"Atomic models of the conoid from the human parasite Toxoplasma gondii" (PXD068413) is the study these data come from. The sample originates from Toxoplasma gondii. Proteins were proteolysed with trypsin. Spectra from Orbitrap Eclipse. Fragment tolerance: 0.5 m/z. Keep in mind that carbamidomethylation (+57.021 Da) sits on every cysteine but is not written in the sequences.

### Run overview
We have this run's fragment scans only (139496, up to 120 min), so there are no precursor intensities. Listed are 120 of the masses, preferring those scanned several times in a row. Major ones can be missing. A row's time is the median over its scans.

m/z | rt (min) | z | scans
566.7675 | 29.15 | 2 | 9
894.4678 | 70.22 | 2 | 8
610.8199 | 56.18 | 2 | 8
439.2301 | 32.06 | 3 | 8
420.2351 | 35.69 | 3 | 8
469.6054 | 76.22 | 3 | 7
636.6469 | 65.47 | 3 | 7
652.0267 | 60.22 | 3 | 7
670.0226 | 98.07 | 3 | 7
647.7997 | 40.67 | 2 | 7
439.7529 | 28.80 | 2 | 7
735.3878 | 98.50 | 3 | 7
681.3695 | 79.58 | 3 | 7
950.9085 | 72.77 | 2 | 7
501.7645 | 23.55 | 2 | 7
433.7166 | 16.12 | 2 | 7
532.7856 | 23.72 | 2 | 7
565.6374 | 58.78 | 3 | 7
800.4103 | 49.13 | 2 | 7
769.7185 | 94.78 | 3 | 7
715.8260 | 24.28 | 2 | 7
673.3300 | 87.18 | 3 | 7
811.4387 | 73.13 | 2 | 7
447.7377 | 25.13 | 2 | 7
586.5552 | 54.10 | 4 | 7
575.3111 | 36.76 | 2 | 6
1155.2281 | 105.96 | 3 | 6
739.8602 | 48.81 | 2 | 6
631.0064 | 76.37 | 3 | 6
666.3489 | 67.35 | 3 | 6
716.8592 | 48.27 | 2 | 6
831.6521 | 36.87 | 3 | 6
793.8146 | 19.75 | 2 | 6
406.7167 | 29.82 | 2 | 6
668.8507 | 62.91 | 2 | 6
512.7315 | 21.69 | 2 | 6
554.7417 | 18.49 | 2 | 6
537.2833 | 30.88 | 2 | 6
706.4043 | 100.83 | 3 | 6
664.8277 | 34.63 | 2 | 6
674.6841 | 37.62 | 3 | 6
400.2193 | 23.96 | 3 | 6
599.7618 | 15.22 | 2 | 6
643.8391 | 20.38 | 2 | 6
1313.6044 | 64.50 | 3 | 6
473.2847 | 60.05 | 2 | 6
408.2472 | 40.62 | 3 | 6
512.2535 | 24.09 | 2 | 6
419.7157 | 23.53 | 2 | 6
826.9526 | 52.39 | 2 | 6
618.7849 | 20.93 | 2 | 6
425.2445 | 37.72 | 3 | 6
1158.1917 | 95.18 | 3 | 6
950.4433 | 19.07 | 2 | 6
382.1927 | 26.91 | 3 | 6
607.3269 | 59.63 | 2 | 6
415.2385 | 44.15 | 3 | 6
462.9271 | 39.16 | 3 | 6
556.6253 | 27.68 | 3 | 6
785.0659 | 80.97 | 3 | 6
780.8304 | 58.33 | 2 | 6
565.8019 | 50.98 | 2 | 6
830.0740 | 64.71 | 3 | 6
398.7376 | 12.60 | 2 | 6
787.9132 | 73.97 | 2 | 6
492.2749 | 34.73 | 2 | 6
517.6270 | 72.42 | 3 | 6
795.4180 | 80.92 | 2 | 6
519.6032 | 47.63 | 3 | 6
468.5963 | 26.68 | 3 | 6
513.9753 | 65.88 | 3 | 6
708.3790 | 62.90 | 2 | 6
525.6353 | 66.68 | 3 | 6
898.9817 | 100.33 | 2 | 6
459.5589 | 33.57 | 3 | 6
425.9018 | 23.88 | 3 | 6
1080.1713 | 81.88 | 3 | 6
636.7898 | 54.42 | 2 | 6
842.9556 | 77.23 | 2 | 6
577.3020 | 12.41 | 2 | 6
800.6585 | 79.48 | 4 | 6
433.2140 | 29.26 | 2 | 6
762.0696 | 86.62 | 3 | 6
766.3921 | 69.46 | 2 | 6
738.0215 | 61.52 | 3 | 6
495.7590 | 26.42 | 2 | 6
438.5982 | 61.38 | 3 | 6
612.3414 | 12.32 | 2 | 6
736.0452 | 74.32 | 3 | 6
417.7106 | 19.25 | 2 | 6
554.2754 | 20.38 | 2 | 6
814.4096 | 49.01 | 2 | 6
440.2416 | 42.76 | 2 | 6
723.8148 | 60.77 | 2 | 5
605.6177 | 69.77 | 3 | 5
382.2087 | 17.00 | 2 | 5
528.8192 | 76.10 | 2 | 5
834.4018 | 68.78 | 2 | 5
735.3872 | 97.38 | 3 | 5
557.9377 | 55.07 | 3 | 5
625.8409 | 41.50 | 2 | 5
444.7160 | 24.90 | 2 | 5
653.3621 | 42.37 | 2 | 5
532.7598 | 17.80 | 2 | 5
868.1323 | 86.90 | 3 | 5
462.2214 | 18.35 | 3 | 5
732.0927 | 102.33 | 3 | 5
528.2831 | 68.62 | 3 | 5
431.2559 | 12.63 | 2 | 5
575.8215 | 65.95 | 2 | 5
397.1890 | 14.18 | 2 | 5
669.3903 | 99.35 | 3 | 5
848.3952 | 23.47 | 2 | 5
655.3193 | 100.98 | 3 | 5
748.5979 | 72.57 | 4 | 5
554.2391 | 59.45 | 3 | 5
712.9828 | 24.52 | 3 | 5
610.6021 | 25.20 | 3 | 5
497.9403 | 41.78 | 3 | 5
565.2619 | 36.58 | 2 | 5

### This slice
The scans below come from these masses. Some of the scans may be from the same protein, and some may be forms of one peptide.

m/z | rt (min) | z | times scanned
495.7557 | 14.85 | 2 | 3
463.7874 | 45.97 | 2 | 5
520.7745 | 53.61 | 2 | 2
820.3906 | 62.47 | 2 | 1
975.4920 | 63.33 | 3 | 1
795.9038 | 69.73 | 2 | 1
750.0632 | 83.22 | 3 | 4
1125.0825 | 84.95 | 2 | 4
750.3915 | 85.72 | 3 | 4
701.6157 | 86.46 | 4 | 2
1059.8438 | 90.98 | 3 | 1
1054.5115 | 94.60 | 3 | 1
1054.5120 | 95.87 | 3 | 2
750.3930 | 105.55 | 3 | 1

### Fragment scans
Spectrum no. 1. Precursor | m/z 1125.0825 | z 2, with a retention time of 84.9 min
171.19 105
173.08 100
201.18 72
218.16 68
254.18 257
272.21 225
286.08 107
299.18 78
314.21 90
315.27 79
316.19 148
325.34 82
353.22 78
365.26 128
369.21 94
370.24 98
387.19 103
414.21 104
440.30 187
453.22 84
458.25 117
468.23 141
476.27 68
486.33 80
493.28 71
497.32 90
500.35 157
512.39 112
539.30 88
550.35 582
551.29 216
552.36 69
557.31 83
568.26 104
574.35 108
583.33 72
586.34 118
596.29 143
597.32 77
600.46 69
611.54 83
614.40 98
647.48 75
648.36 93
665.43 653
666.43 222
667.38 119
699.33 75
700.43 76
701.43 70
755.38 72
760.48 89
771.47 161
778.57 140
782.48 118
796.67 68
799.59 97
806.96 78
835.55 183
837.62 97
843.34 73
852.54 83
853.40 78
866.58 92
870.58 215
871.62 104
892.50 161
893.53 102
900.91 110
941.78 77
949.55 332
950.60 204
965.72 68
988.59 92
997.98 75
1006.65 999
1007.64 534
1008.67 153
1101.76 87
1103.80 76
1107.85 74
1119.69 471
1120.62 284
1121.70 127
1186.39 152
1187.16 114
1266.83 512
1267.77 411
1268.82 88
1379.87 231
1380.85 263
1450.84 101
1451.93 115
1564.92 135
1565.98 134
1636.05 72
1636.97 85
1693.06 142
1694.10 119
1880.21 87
Labelled peaks: b2 (171.19); y2-NH3 (201.18); y2 (218.16); b3-H2O (254.18); b3 (272.21); b4-H2O (353.22); y3 (365.26); y4-NH3 (476.27); b5 (486.33); y4 (493.28); b6-H2O (539.30); y5 (550.35); y5 isotope (551.29); b6 (557.31); a7 (586.34); b7 (614.40); y6-H2O (647.48); y6-NH3 (648.36); y6 (665.43); y6 isotope (666.43); y7-H2O (760.48); a9 (771.47); y7 (778.57); b9-NH3 (782.48); b9 (799.59); y8 (835.55); b10-H2O (852.54); b10 (870.58); b10 isotope (871.62); y9 (892.50); y9 isotope (893.53); y10 (949.55); y10 isotope (950.60); b11-H2O (965.72); y11-H2O (988.59); y11 (1006.65); y11 isotope (1007.64); y12 (1119.69); y12 isotope (1120.62); y13 (1266.83); y13 isotope (1267.77); y14 (1379.87); y15 (1450.84); y15 isotope (1451.93); y16 (1564.92); y16 isotope (1565.98); y17 (1636.05); y17 isotope (1636.97); y18 (1693.06); y18 isotope (1694.10)
Peptide call: VATVDAGANALFIGGGGLN[Deamidated]GQFAK
Probability: 95%
Protein: Mitochondrial association factor 1 form b1 (MAF1b1, A0A140H546) (or a close relative)

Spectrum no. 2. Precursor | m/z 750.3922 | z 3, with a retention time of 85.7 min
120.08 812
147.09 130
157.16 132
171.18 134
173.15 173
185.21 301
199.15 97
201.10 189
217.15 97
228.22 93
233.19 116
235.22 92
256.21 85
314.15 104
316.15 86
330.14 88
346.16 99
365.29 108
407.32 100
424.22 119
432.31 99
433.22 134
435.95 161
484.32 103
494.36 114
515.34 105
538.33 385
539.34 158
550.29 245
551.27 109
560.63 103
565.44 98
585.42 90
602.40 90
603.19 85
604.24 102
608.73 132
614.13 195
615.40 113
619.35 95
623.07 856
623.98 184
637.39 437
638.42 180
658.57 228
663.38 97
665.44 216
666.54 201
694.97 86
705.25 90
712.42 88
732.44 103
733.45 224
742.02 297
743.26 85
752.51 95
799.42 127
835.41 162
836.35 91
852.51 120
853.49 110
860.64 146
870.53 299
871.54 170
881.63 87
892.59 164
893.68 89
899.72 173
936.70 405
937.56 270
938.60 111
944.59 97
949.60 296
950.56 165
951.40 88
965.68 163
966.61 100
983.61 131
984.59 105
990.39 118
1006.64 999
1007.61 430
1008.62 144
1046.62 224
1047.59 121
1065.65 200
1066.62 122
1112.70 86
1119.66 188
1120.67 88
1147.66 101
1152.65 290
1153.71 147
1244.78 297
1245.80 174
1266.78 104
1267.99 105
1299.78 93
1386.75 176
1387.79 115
The same neutral mass as scan 1, in a different charge state. Recurring here: that scan's y5, y6, y8, y9, y10, y11, y12 and y13.
Labelled peaks: immonium F (120.08); y1 (147.09); b2 (171.18); y3 (365.29); y5 (550.29); y5 isotope (551.27); y12++ (560.63); y6 (665.44); b9 (799.42); y8 (835.41); y8 isotope (836.35); b10-H2O (852.51); b10 (870.53); b10 isotope (871.54); y9 (892.59); y9 isotope (893.68); y10 (949.60); y10 isotope (950.56); b11 (983.61); b11 isotope (984.59); y11 (1006.64); y11 isotope (1007.61); b12-H2O (1112.70); y12 (1119.66); y12 isotope (1120.67); y13 (1266.78)
Peptide call: VATVDAGANALFIGGGGLN[Deamidated]GQFAK
Probability: 85%
Runners-up: VATVDAGANALFIGGGGLNGQ[Deamidated]FAK (prob. 15%)
Protein: Mitochondrial association factor 1 form b1 (MAF1b1, A0A140H546) (or a close relative)

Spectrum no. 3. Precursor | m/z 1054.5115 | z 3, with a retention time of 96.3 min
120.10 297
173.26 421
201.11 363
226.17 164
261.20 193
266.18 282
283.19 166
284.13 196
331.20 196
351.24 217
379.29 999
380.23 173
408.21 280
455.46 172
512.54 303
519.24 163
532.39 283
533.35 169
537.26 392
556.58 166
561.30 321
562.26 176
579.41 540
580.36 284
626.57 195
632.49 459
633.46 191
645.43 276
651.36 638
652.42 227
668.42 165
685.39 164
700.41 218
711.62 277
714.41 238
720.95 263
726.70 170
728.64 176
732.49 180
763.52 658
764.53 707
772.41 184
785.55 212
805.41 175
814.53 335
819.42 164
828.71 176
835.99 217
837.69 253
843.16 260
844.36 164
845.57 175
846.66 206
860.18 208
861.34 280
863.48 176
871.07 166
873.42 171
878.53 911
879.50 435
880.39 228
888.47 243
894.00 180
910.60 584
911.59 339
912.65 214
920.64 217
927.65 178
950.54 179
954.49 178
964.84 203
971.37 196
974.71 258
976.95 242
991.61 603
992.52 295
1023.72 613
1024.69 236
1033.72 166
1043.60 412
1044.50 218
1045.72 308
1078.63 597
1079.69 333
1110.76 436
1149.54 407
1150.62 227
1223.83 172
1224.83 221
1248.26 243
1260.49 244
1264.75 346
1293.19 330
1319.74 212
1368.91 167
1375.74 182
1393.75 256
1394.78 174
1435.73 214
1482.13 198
Labelled peaks: immonium F (120.10); a2 (173.26); b2 (201.11); y2 (261.20); y3 (408.21); y4-H2O (519.24); y4 (537.26); b6 (579.41); y5 (651.36); y5 isotope (652.42); y6 (764.53); y14++ (805.41); b9-H2O (814.53); y7 (878.53); y7 isotope (879.50); y8 (991.61); y8 isotope (992.52); b21-H2O++ (1033.72); y9 (1078.63); y9 isotope (1079.69); b11 (1110.76); y10 (1149.54); y10 isotope (1150.62); b12 (1223.83); y11 (1264.75); b27-H2O++ (1368.91); y12 (1393.75); y12 isotope (1394.78)
Peptide call: TVPPALPGVMFLSGGQSEEDASLNLNEM[Oxidation]NK
Probability: 99%
Protein: Fructose-bisphosphate aldolase 1 (ald-1, Q8I8I2)

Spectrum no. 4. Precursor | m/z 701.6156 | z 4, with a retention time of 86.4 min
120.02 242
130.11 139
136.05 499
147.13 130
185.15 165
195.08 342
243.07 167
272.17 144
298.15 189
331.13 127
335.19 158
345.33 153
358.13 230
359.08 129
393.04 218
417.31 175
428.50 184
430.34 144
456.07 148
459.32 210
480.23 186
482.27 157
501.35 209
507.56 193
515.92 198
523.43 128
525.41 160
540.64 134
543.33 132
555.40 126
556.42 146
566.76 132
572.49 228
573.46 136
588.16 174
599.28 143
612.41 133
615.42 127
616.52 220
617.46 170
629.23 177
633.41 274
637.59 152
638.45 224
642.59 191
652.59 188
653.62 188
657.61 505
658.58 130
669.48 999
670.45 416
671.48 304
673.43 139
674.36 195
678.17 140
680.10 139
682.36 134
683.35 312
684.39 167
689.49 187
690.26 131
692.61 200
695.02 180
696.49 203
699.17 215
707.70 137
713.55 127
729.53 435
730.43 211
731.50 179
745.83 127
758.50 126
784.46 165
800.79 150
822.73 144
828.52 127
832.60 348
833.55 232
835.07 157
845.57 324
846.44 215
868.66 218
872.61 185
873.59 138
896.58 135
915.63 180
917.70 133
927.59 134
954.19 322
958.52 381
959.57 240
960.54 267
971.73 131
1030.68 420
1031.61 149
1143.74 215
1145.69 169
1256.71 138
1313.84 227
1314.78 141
Labelled peaks: immonium Y (136.05); y3 (345.33); b6-H2O (525.41); b6 (543.33); y5-NH3 (555.40); y5 (572.49); y12++ (657.61); y6 (669.48); y6 isotope (670.45); b8 (713.55); y15++ (822.73); y7 (832.60); y7 isotope (833.55); y8 (960.54); y10 (1145.69); y12 (1313.84); y12 isotope (1314.78)
Peptide call: TTIAGVIGAAAAYNDTPAGQQYPVQGLR
Probability: 90%
Protein: Mitochondrial association factor 1 form b1 (MAF1b1, A0A140H546)

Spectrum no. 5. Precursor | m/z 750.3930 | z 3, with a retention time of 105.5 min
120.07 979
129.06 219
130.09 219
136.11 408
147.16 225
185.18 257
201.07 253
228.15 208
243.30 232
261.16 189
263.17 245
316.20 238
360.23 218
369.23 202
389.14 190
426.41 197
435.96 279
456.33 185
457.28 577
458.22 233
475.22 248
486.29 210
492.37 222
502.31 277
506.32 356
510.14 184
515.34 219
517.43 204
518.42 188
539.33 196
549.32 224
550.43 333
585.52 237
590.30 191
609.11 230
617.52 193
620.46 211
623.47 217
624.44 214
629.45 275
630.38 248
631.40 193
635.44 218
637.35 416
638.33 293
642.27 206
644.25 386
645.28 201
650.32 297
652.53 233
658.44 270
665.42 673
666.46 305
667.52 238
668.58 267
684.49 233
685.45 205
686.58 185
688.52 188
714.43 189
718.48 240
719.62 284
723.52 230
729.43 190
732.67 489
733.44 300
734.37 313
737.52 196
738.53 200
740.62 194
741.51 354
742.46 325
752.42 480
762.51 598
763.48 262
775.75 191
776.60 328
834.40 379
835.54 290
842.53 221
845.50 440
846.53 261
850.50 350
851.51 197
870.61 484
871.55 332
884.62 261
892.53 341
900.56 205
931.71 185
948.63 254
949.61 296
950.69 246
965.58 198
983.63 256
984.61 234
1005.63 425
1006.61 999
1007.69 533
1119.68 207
The same precursor as scan 2, but 20 min later. Recurring here: scan 2's y1, y5, y6, y8, y9, y10, y11 and y12.
Labelled peaks: immonium F (120.07); y1 (147.16); b5 (486.29); b6-H2O (539.33); y5 (550.43); y6 (665.42); y6 isotope (666.46); y8 (835.54); b19++ (850.50); b10 (870.61); b10 isotope (871.55); y9 (892.53); y10 (949.61); b11-H2O (965.58); b11 (983.63); y11 (1006.61); y11 isotope (1007.69); y12 (1119.68)
Peptide call: VATVDAGANALFIGGGGLN[Deamidated]GQFAK
Probability: 95%
Protein: Mitochondrial association factor 1 form b1 (MAF1b1, A0A140H546) (or a close relative)

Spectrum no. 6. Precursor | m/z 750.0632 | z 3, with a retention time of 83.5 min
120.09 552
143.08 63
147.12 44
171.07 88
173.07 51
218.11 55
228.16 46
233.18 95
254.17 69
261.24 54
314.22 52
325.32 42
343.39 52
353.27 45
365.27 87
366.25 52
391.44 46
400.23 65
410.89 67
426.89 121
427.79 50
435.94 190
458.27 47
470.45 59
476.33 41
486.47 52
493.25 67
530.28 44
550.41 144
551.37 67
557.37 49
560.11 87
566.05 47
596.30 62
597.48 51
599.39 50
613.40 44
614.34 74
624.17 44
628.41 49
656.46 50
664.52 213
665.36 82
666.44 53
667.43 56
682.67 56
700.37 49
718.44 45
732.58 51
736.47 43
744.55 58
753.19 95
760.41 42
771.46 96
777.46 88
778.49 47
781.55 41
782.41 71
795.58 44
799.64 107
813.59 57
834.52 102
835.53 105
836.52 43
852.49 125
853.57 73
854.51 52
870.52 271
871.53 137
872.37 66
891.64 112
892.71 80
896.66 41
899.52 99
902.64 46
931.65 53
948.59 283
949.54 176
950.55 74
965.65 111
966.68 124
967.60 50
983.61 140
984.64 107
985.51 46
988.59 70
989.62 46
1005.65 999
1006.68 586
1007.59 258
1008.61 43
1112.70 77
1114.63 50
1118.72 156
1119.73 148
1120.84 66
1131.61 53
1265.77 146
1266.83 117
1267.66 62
Relative to scan 1, this peptide measures about 0.98 Da lighter. The peaks in common include scan 1's b2, b5, b6, b7, b9, b10, y3 and y5.
Labelled peaks: immonium F (120.09); y1 (147.12); b2 (171.07); b4-H2O (353.27); y3 (365.27); b10++ (435.94); y4-NH3 (476.33); b5 (486.47); y5 (550.41); y5 isotope (551.37); b6 (557.37); y12++ (560.11); b7 (614.34); y6 (664.52); y6 isotope (665.36); b8-H2O (667.43); b17++ (736.47); a9 (771.46); y7 (777.46); y7 isotope (778.49); b9 (799.64); y8 (834.52); b10-H2O (852.49); b10 (870.52); b10 isotope (871.53); y9 (891.64); y9 isotope (892.71); y10 (948.59); y10 isotope (949.54); b11-H2O (965.65); b11-NH3 (966.68); b11-NH3 isotope (967.60); b11 (983.61); b11 isotope (984.64); y11-NH3 (988.59); y11-NH3 isotope (989.62); y11 (1005.65); y11 isotope (1006.68); b12-H2O (1112.70); y12 (1118.72); y13 (1265.77); y13 isotope (1266.83)
Peptide call: VATVDAGANALFIGGGGLNGQFAK
Probability: 99%
Protein: Mitochondrial association factor 1 form b1 (MAF1b1, A0A140H546) (or a close relative)

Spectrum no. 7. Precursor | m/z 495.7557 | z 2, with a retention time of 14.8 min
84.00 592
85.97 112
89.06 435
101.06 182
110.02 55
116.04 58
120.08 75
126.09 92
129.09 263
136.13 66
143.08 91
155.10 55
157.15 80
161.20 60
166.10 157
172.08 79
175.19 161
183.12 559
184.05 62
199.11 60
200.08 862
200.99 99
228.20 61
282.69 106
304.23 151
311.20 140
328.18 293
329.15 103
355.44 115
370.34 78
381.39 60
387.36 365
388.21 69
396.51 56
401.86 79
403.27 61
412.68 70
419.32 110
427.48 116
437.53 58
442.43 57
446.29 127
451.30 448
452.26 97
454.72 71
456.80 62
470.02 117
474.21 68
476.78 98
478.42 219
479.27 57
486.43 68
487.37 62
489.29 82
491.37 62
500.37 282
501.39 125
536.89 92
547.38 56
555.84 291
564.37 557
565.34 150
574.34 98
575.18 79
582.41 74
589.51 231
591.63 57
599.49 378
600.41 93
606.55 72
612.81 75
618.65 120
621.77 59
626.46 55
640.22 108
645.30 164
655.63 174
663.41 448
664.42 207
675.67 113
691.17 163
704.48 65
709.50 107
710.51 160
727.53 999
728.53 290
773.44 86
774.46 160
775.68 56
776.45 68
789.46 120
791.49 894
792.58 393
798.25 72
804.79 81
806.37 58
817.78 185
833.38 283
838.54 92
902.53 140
Labelled peaks: y1-H2O (157.15); a2 (172.08); y1 (175.19); b2-NH3 (183.12); b2 (200.08); y4++ (282.69); y2 (304.23); b3-NH3 (311.20); b3 (328.18); y3 (451.30); y3 isotope (452.26); y4-NH3 (547.38); y4 (564.37); y4 isotope (565.34); y5 (663.41); y5 isotope (664.42); y6-H2O (773.44); y6-NH3 (774.46); y6 (791.49); y6 isotope (792.58); y7-NH3 (902.53)
Peptide call: AQQVLM[Oxidation]ER
Probability: 99%
Protein: Fructose-bisphosphate aldolase 1 (ald-1, Q8I8I2)

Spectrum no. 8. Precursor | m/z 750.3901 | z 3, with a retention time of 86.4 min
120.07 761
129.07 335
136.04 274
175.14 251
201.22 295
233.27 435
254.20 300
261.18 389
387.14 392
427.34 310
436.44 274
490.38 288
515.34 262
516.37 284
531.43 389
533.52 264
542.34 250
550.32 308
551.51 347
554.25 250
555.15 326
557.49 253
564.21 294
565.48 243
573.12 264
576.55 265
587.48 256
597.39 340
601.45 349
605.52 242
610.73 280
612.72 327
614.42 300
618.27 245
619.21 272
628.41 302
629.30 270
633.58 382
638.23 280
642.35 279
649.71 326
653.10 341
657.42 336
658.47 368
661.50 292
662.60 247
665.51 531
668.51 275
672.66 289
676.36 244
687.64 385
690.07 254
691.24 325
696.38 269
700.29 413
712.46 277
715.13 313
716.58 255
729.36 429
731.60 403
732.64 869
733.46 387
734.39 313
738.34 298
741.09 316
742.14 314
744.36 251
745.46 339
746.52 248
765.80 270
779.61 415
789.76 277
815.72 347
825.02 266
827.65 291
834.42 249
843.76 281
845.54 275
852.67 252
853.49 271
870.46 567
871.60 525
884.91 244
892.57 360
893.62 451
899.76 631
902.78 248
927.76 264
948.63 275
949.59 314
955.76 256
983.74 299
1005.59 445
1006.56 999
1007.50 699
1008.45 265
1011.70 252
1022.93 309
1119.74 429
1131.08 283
Same neutral mass as scan 1, in a different charge state. Shared peaks include scan 1's b7, b10, y5, y6, y9, y10, y11 and y12.
Labelled peaks: immonium F (120.07); y2-NH3 (201.22); y5 (550.32); b6 (557.49); b7 (614.42); y6 (665.51); b10-NH3 (853.49); b10 (870.46); y9 (892.57); y10 (949.59); b11 (983.74); y11 (1006.56); y11 isotope (1007.50); y12 (1119.74)
Peptide call: VATVDAGANALFIGGGGLN[Deamidated]GQFAK
Probability: 85%
Runners-up: another sequence or form (prob. 15%)
Protein: Mitochondrial association factor 1 form b1 (MAF1b1, A0A140H546) (or a close relative)

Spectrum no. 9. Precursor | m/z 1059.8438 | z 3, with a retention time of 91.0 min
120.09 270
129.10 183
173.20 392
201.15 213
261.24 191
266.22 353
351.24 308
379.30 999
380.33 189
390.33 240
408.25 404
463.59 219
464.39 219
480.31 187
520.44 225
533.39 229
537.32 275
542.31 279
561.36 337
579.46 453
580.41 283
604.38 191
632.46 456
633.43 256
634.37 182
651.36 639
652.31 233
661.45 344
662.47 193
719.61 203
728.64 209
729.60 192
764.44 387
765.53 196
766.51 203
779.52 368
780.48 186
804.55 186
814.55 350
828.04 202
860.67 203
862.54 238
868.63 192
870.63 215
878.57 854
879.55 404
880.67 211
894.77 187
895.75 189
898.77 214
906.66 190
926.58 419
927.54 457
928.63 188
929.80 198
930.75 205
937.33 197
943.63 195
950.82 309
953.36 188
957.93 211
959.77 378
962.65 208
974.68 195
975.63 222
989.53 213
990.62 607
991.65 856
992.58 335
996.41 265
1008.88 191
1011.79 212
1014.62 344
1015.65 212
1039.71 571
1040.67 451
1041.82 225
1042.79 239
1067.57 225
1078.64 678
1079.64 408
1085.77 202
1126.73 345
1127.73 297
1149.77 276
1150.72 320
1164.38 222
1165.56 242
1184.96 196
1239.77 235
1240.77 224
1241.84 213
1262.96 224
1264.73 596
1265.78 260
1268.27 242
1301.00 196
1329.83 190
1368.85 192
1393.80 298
Against scan 3, this peptide measures about 16.00 Da heavier. The peaks in common include scan 3's y5, y6, y7, y8, y9, y10, y11 and y12. Shifted by that mass: that scan's b11 to 1126.73, b12 to 1239.77.
Labelled peaks: immonium F (120.09); a2 (173.20); b2 (201.15); y2 (261.24); y3-H2O (390.33); y3 (408.25); y4 (537.32); b6 (579.46); y5 (651.36); y5 isotope (652.31); y6 (764.44); y6 isotope (765.53); b9-H2O (814.55); y7 (878.57); y7 isotope (879.55); y17++ (926.58); b19++ (957.93); y8 (991.65); y8 isotope (992.58); y9 (1078.64); y9 isotope (1079.64); b11 (1126.73); b11 isotope (1127.73); y10 (1149.77); b23++ (1150.72); b12 (1239.77); b12 isotope (1240.77); y11 (1264.73); y11 isotope (1265.78); y12 (1393.80)
Peptide call: TVPPALPGVM[Oxidation]FLSGGQSEEDASLNLNEM[Oxidation]NK
Probability: 99%
Protein: Fructose-bisphosphate aldolase 1 (ald-1, Q8I8I2)

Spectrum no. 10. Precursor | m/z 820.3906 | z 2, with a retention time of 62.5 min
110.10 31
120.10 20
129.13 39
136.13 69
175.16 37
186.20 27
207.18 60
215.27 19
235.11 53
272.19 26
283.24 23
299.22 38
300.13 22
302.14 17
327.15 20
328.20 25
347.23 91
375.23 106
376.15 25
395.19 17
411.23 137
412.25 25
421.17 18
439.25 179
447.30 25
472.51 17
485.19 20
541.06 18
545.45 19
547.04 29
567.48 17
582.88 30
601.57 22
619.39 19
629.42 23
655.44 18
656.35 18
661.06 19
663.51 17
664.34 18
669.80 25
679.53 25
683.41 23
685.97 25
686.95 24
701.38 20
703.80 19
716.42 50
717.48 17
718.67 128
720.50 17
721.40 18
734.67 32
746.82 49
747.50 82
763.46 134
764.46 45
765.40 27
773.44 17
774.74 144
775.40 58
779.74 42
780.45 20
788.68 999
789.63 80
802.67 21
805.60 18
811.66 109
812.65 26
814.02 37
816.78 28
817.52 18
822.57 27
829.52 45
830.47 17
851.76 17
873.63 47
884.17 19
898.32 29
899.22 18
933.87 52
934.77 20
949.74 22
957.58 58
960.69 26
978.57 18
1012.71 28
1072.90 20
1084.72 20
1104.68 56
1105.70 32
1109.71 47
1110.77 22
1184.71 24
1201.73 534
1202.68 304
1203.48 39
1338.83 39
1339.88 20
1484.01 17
Labelled peaks: immonium H (110.10); immonium Y (136.13); y1 (175.16); a4 (411.23); b4 (439.25); y10++ (601.57); y5 (629.42); b6 (683.41); y6 (716.42); y6 isotope (717.48); y12++ (718.67); precursor-H2O++ (811.66); y7 (829.52); y7 isotope (830.47); y8 (957.58); y9 (1104.68); y9 isotope (1105.70); y10-NH3 (1184.71); y10 (1201.73); y10 isotope (1202.68); y11 (1338.83); y11 isotope (1339.88)
Peptide call: M[Oxidation]GPHPFQLSFSYGR
Probability: 99%
Protein: Fructose-bisphosphate aldolase 1 (ald-1, Q8I8I2)

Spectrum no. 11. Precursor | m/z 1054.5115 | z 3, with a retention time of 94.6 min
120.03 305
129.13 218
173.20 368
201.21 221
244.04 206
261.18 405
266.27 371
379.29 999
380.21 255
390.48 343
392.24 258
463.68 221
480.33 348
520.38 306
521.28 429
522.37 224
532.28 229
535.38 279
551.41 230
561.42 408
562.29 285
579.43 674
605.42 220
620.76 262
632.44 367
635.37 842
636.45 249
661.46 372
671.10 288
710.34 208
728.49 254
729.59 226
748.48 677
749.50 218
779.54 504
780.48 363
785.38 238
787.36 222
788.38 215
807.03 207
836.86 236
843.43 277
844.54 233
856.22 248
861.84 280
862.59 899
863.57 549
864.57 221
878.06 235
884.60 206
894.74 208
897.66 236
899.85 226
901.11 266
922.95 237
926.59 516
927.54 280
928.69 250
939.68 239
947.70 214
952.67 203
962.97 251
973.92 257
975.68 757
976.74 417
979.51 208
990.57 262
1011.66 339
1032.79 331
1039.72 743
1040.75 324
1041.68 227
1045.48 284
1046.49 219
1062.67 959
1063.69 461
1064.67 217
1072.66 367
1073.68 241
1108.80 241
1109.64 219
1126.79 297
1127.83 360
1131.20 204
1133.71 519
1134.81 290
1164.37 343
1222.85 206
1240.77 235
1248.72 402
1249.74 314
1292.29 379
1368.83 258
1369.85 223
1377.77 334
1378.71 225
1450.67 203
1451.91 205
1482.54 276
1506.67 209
Same precursor as scan 3, but 2 min earlier. A modification may sit on another residue here, which would move the fragments between the two sites. Recurring here: scan 3's b2, b6 and y2.
Labelled peaks: immonium F (120.03); a2 (173.20); b2 (201.21); y2 (261.18); y3 (392.24); y4 (521.28); b6-H2O (561.42); b6 (579.43); y5 (635.37); y5 isotope (636.45); y6 (748.48); y6 isotope (749.50); y15++ (861.84); y7 (862.59); y7 isotope (863.57); y8 (975.68); y8 isotope (976.74); b10 (979.51); y9 (1062.67); y9 isotope (1063.69); b11-H2O (1108.80); b11 (1126.79); y10 (1133.71); y10 isotope (1134.81); y11 (1248.72); y11 isotope (1249.74); y24++ (1292.29); y12 (1377.77); y12 isotope (1378.71); y13 (1506.67)
Peptide call: TVPPALPGVM[Oxidation]FLSGGQSEEDASLNLNEMNK
Probability: 99%
Protein: Fructose-bisphosphate aldolase 1 (ald-1, Q8I8I2)

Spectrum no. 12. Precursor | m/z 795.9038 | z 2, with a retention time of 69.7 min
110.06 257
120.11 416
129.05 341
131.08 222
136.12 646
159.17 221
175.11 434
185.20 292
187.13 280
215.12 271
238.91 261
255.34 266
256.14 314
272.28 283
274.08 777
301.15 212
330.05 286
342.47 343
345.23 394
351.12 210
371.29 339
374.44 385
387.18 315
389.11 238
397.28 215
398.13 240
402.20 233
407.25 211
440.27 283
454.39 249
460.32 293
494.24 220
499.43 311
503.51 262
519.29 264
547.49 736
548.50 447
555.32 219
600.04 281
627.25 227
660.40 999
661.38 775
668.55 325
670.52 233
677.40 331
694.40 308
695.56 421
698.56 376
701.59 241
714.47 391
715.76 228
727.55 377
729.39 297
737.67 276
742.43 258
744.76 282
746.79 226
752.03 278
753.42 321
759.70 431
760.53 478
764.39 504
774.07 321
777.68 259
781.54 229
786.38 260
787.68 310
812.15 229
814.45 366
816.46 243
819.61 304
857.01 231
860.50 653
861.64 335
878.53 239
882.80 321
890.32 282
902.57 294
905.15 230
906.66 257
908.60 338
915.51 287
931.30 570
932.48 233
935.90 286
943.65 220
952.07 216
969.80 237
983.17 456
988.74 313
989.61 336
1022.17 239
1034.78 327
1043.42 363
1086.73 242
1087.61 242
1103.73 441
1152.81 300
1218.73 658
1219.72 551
Labelled peaks: a2 (131.08); b2 (159.17); y1 (175.11); b3-H2O (256.14); b3 (274.08); y3 (389.11); y4 (460.32); y5 (547.49); y6 (660.40); y7-NH3 (742.43); y7 (759.70); y14++ (760.53); y8 (860.50); y8 isotope (861.64); b9 (931.30); b9 isotope (932.48); y9 (988.74); y10 (1103.73); y11 (1218.73); y11 isotope (1219.72)
Peptide call: ASDVDDQTVISALTR
Probability: 99%
Protein: Uncharacterized protein (TGME49_308940, S8EZ33)

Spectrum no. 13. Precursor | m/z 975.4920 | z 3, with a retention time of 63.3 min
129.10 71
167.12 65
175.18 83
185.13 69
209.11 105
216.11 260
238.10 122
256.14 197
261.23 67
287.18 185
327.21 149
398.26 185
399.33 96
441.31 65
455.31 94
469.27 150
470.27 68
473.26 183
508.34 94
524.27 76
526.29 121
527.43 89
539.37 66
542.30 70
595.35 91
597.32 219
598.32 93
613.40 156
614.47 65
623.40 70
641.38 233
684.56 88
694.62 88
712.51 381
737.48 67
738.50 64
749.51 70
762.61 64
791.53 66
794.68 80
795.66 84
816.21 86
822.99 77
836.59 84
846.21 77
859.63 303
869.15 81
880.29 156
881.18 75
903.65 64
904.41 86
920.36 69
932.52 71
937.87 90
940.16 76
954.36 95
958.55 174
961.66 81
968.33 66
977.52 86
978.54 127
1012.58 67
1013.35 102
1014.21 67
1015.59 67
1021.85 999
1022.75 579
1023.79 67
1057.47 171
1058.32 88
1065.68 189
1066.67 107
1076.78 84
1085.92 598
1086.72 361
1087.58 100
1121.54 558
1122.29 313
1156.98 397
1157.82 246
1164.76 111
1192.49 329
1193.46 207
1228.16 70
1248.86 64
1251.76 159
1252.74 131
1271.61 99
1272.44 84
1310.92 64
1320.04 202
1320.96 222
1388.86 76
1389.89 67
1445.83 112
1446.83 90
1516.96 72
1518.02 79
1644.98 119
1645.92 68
Labelled peaks: y1 (175.18); b2 (216.11); b3 (287.18); y4 (508.34); b6 (542.30); b7-H2O (595.35); b7 (613.40); b7 isotope (614.47); b8 (684.56); b9-H2O (737.48); y6 (749.51); y16++ (794.68); y17++ (822.99); y7 (836.59); y20++ (937.87); y9-NH3 (961.66); y9 (978.54); y22-H2O++ (1012.58); y22++ (1021.85); y23++ (1057.47); y10 (1065.68); y10 isotope (1066.67); y24-H2O++ (1076.78); y24++ (1085.92); y25++ or b14-NH3 (1121.54); y26++ (1156.98); y11 (1164.76); y27++ (1192.49); y12 (1251.76); y12 isotope (1252.74); y29++ (1271.61); y30-H2O++ (1310.92); y30++ (1320.04); y13 (1388.86); y13 isotope (1389.89); y14 (1445.83); y14 isotope (1446.83); y15 (1516.96); y15 isotope (1518.02); y17 (1644.98); y17 isotope (1645.92)
Peptide call: SQAPSAAAAGAPASAAGAAGHSVSAASLQGLYR
Probability: 99%
Protein: RbAp48 (TGME49_264820, S8G7S1)

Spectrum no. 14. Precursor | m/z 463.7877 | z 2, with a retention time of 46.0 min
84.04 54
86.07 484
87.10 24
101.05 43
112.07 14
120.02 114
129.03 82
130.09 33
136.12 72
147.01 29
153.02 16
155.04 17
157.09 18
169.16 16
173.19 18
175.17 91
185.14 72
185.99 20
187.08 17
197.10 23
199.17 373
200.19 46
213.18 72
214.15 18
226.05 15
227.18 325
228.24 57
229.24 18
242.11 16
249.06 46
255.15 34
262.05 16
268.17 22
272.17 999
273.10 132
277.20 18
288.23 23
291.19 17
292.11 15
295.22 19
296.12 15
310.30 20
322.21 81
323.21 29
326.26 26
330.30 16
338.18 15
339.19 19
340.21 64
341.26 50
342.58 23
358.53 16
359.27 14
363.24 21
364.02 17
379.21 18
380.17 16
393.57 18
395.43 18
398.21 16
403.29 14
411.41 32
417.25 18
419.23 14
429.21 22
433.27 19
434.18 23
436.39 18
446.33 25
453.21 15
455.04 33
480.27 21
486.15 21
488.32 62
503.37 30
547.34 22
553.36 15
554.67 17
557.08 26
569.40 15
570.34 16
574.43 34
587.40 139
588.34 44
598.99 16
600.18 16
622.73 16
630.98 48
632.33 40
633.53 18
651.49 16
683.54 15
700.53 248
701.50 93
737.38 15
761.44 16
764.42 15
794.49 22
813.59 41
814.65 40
Labelled peaks: y1 (175.17); a2 (199.17); b2 (227.18); y2-NH3 (255.15); y2 (272.17); b3-H2O (322.21); b3 (340.21); a4 (411.41); y4 (488.32); y5 (587.40); y5 isotope (588.34); y6 (700.53); y6 isotope (701.50); y7 (813.59)
Peptide call: LLIVTDPR
Probability: 90%
Protein: Small ribosomal subunit protein uS2 (Q8MPF7)

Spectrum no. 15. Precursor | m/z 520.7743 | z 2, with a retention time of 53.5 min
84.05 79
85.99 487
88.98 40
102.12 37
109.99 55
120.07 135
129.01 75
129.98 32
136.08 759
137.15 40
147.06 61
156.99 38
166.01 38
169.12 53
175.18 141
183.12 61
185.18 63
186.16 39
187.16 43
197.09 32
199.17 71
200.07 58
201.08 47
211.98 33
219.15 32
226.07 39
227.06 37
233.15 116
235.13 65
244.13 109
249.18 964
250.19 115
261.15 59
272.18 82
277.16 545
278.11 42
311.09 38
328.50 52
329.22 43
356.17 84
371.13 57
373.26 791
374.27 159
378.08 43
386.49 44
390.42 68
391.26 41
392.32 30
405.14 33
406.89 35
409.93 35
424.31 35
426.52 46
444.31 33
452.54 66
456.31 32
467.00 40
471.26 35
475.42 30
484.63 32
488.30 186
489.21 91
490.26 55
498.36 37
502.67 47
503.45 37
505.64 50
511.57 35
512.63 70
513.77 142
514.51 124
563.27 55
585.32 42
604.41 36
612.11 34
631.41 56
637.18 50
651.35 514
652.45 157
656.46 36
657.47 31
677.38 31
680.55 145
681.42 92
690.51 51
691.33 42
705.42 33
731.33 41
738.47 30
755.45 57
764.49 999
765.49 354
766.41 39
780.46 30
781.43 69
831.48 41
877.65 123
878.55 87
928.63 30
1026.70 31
Labelled peaks: no ion series assigned
Peptide call: no confident match

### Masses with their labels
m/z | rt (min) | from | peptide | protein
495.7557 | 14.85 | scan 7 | AQQVLM[Oxidation]ER | ald-1
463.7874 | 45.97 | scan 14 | LLIVTDPR | Small ribosomal subunit protein uS2 (Q8MPF7)
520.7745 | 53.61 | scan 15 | unlabelled | -
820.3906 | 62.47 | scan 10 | M[Oxidation]GPHPFQLSFSYGR | ald-1
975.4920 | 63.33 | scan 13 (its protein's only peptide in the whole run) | SQAPSAAAAGAPASAAGAAGHSVSAASLQGLYR | RbAp48 (S8G7S1) (rests on one peptide)
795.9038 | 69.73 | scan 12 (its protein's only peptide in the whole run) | ASDVDDQTVISALTR | Uncharacterized protein (S8EZ33) (rests on one peptide)
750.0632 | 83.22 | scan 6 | VATVDAGANALFIGGGGLNGQFAK | MAF1b1 (or a close relative)
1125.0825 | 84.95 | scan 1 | VATVDAGANALFIGGGGLN[Deamidated]GQFAK | MAF1b1 (or a close relative)
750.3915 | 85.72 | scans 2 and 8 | VATVDAGANALFIGGGGLN[Deamidated]GQFAK | MAF1b1 (or a close relative)
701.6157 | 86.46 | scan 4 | TTIAGVIGAAAAYNDTPAGQQYPVQGLR | MAF1b1
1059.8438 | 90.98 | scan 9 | TVPPALPGVM[Oxidation]FLSGGQSEEDASLNLNEM[Oxidation]NK | ald-1
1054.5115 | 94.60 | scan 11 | TVPPALPGVM[Oxidation]FLSGGQSEEDASLNLNEMNK | ald-1
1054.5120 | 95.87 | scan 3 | TVPPALPGVMFLSGGQSEEDASLNLNEM[Oxidation]NK | ald-1
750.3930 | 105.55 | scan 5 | VATVDAGANALFIGGGGLN[Deamidated]GQFAK | MAF1b1 (or a close relative)

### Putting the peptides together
- Scans 1, 2, 4, 5, 6 and 8: 2 peptides of Mitochondrial association factor 1 form b1 (MAF1b1, A0A140H546). These scans cover residues 210-233 and 353-380 of its 446 residues. 1 of the peptides could also come from a close relative.
- Scans 3, 7, 9, 10 and 11: 3 peptides of Fructose-bisphosphate aldolase 1 (ald-1, Q8I8I2). These scans cover residues 261-304 and 324-331 of its 363 residues.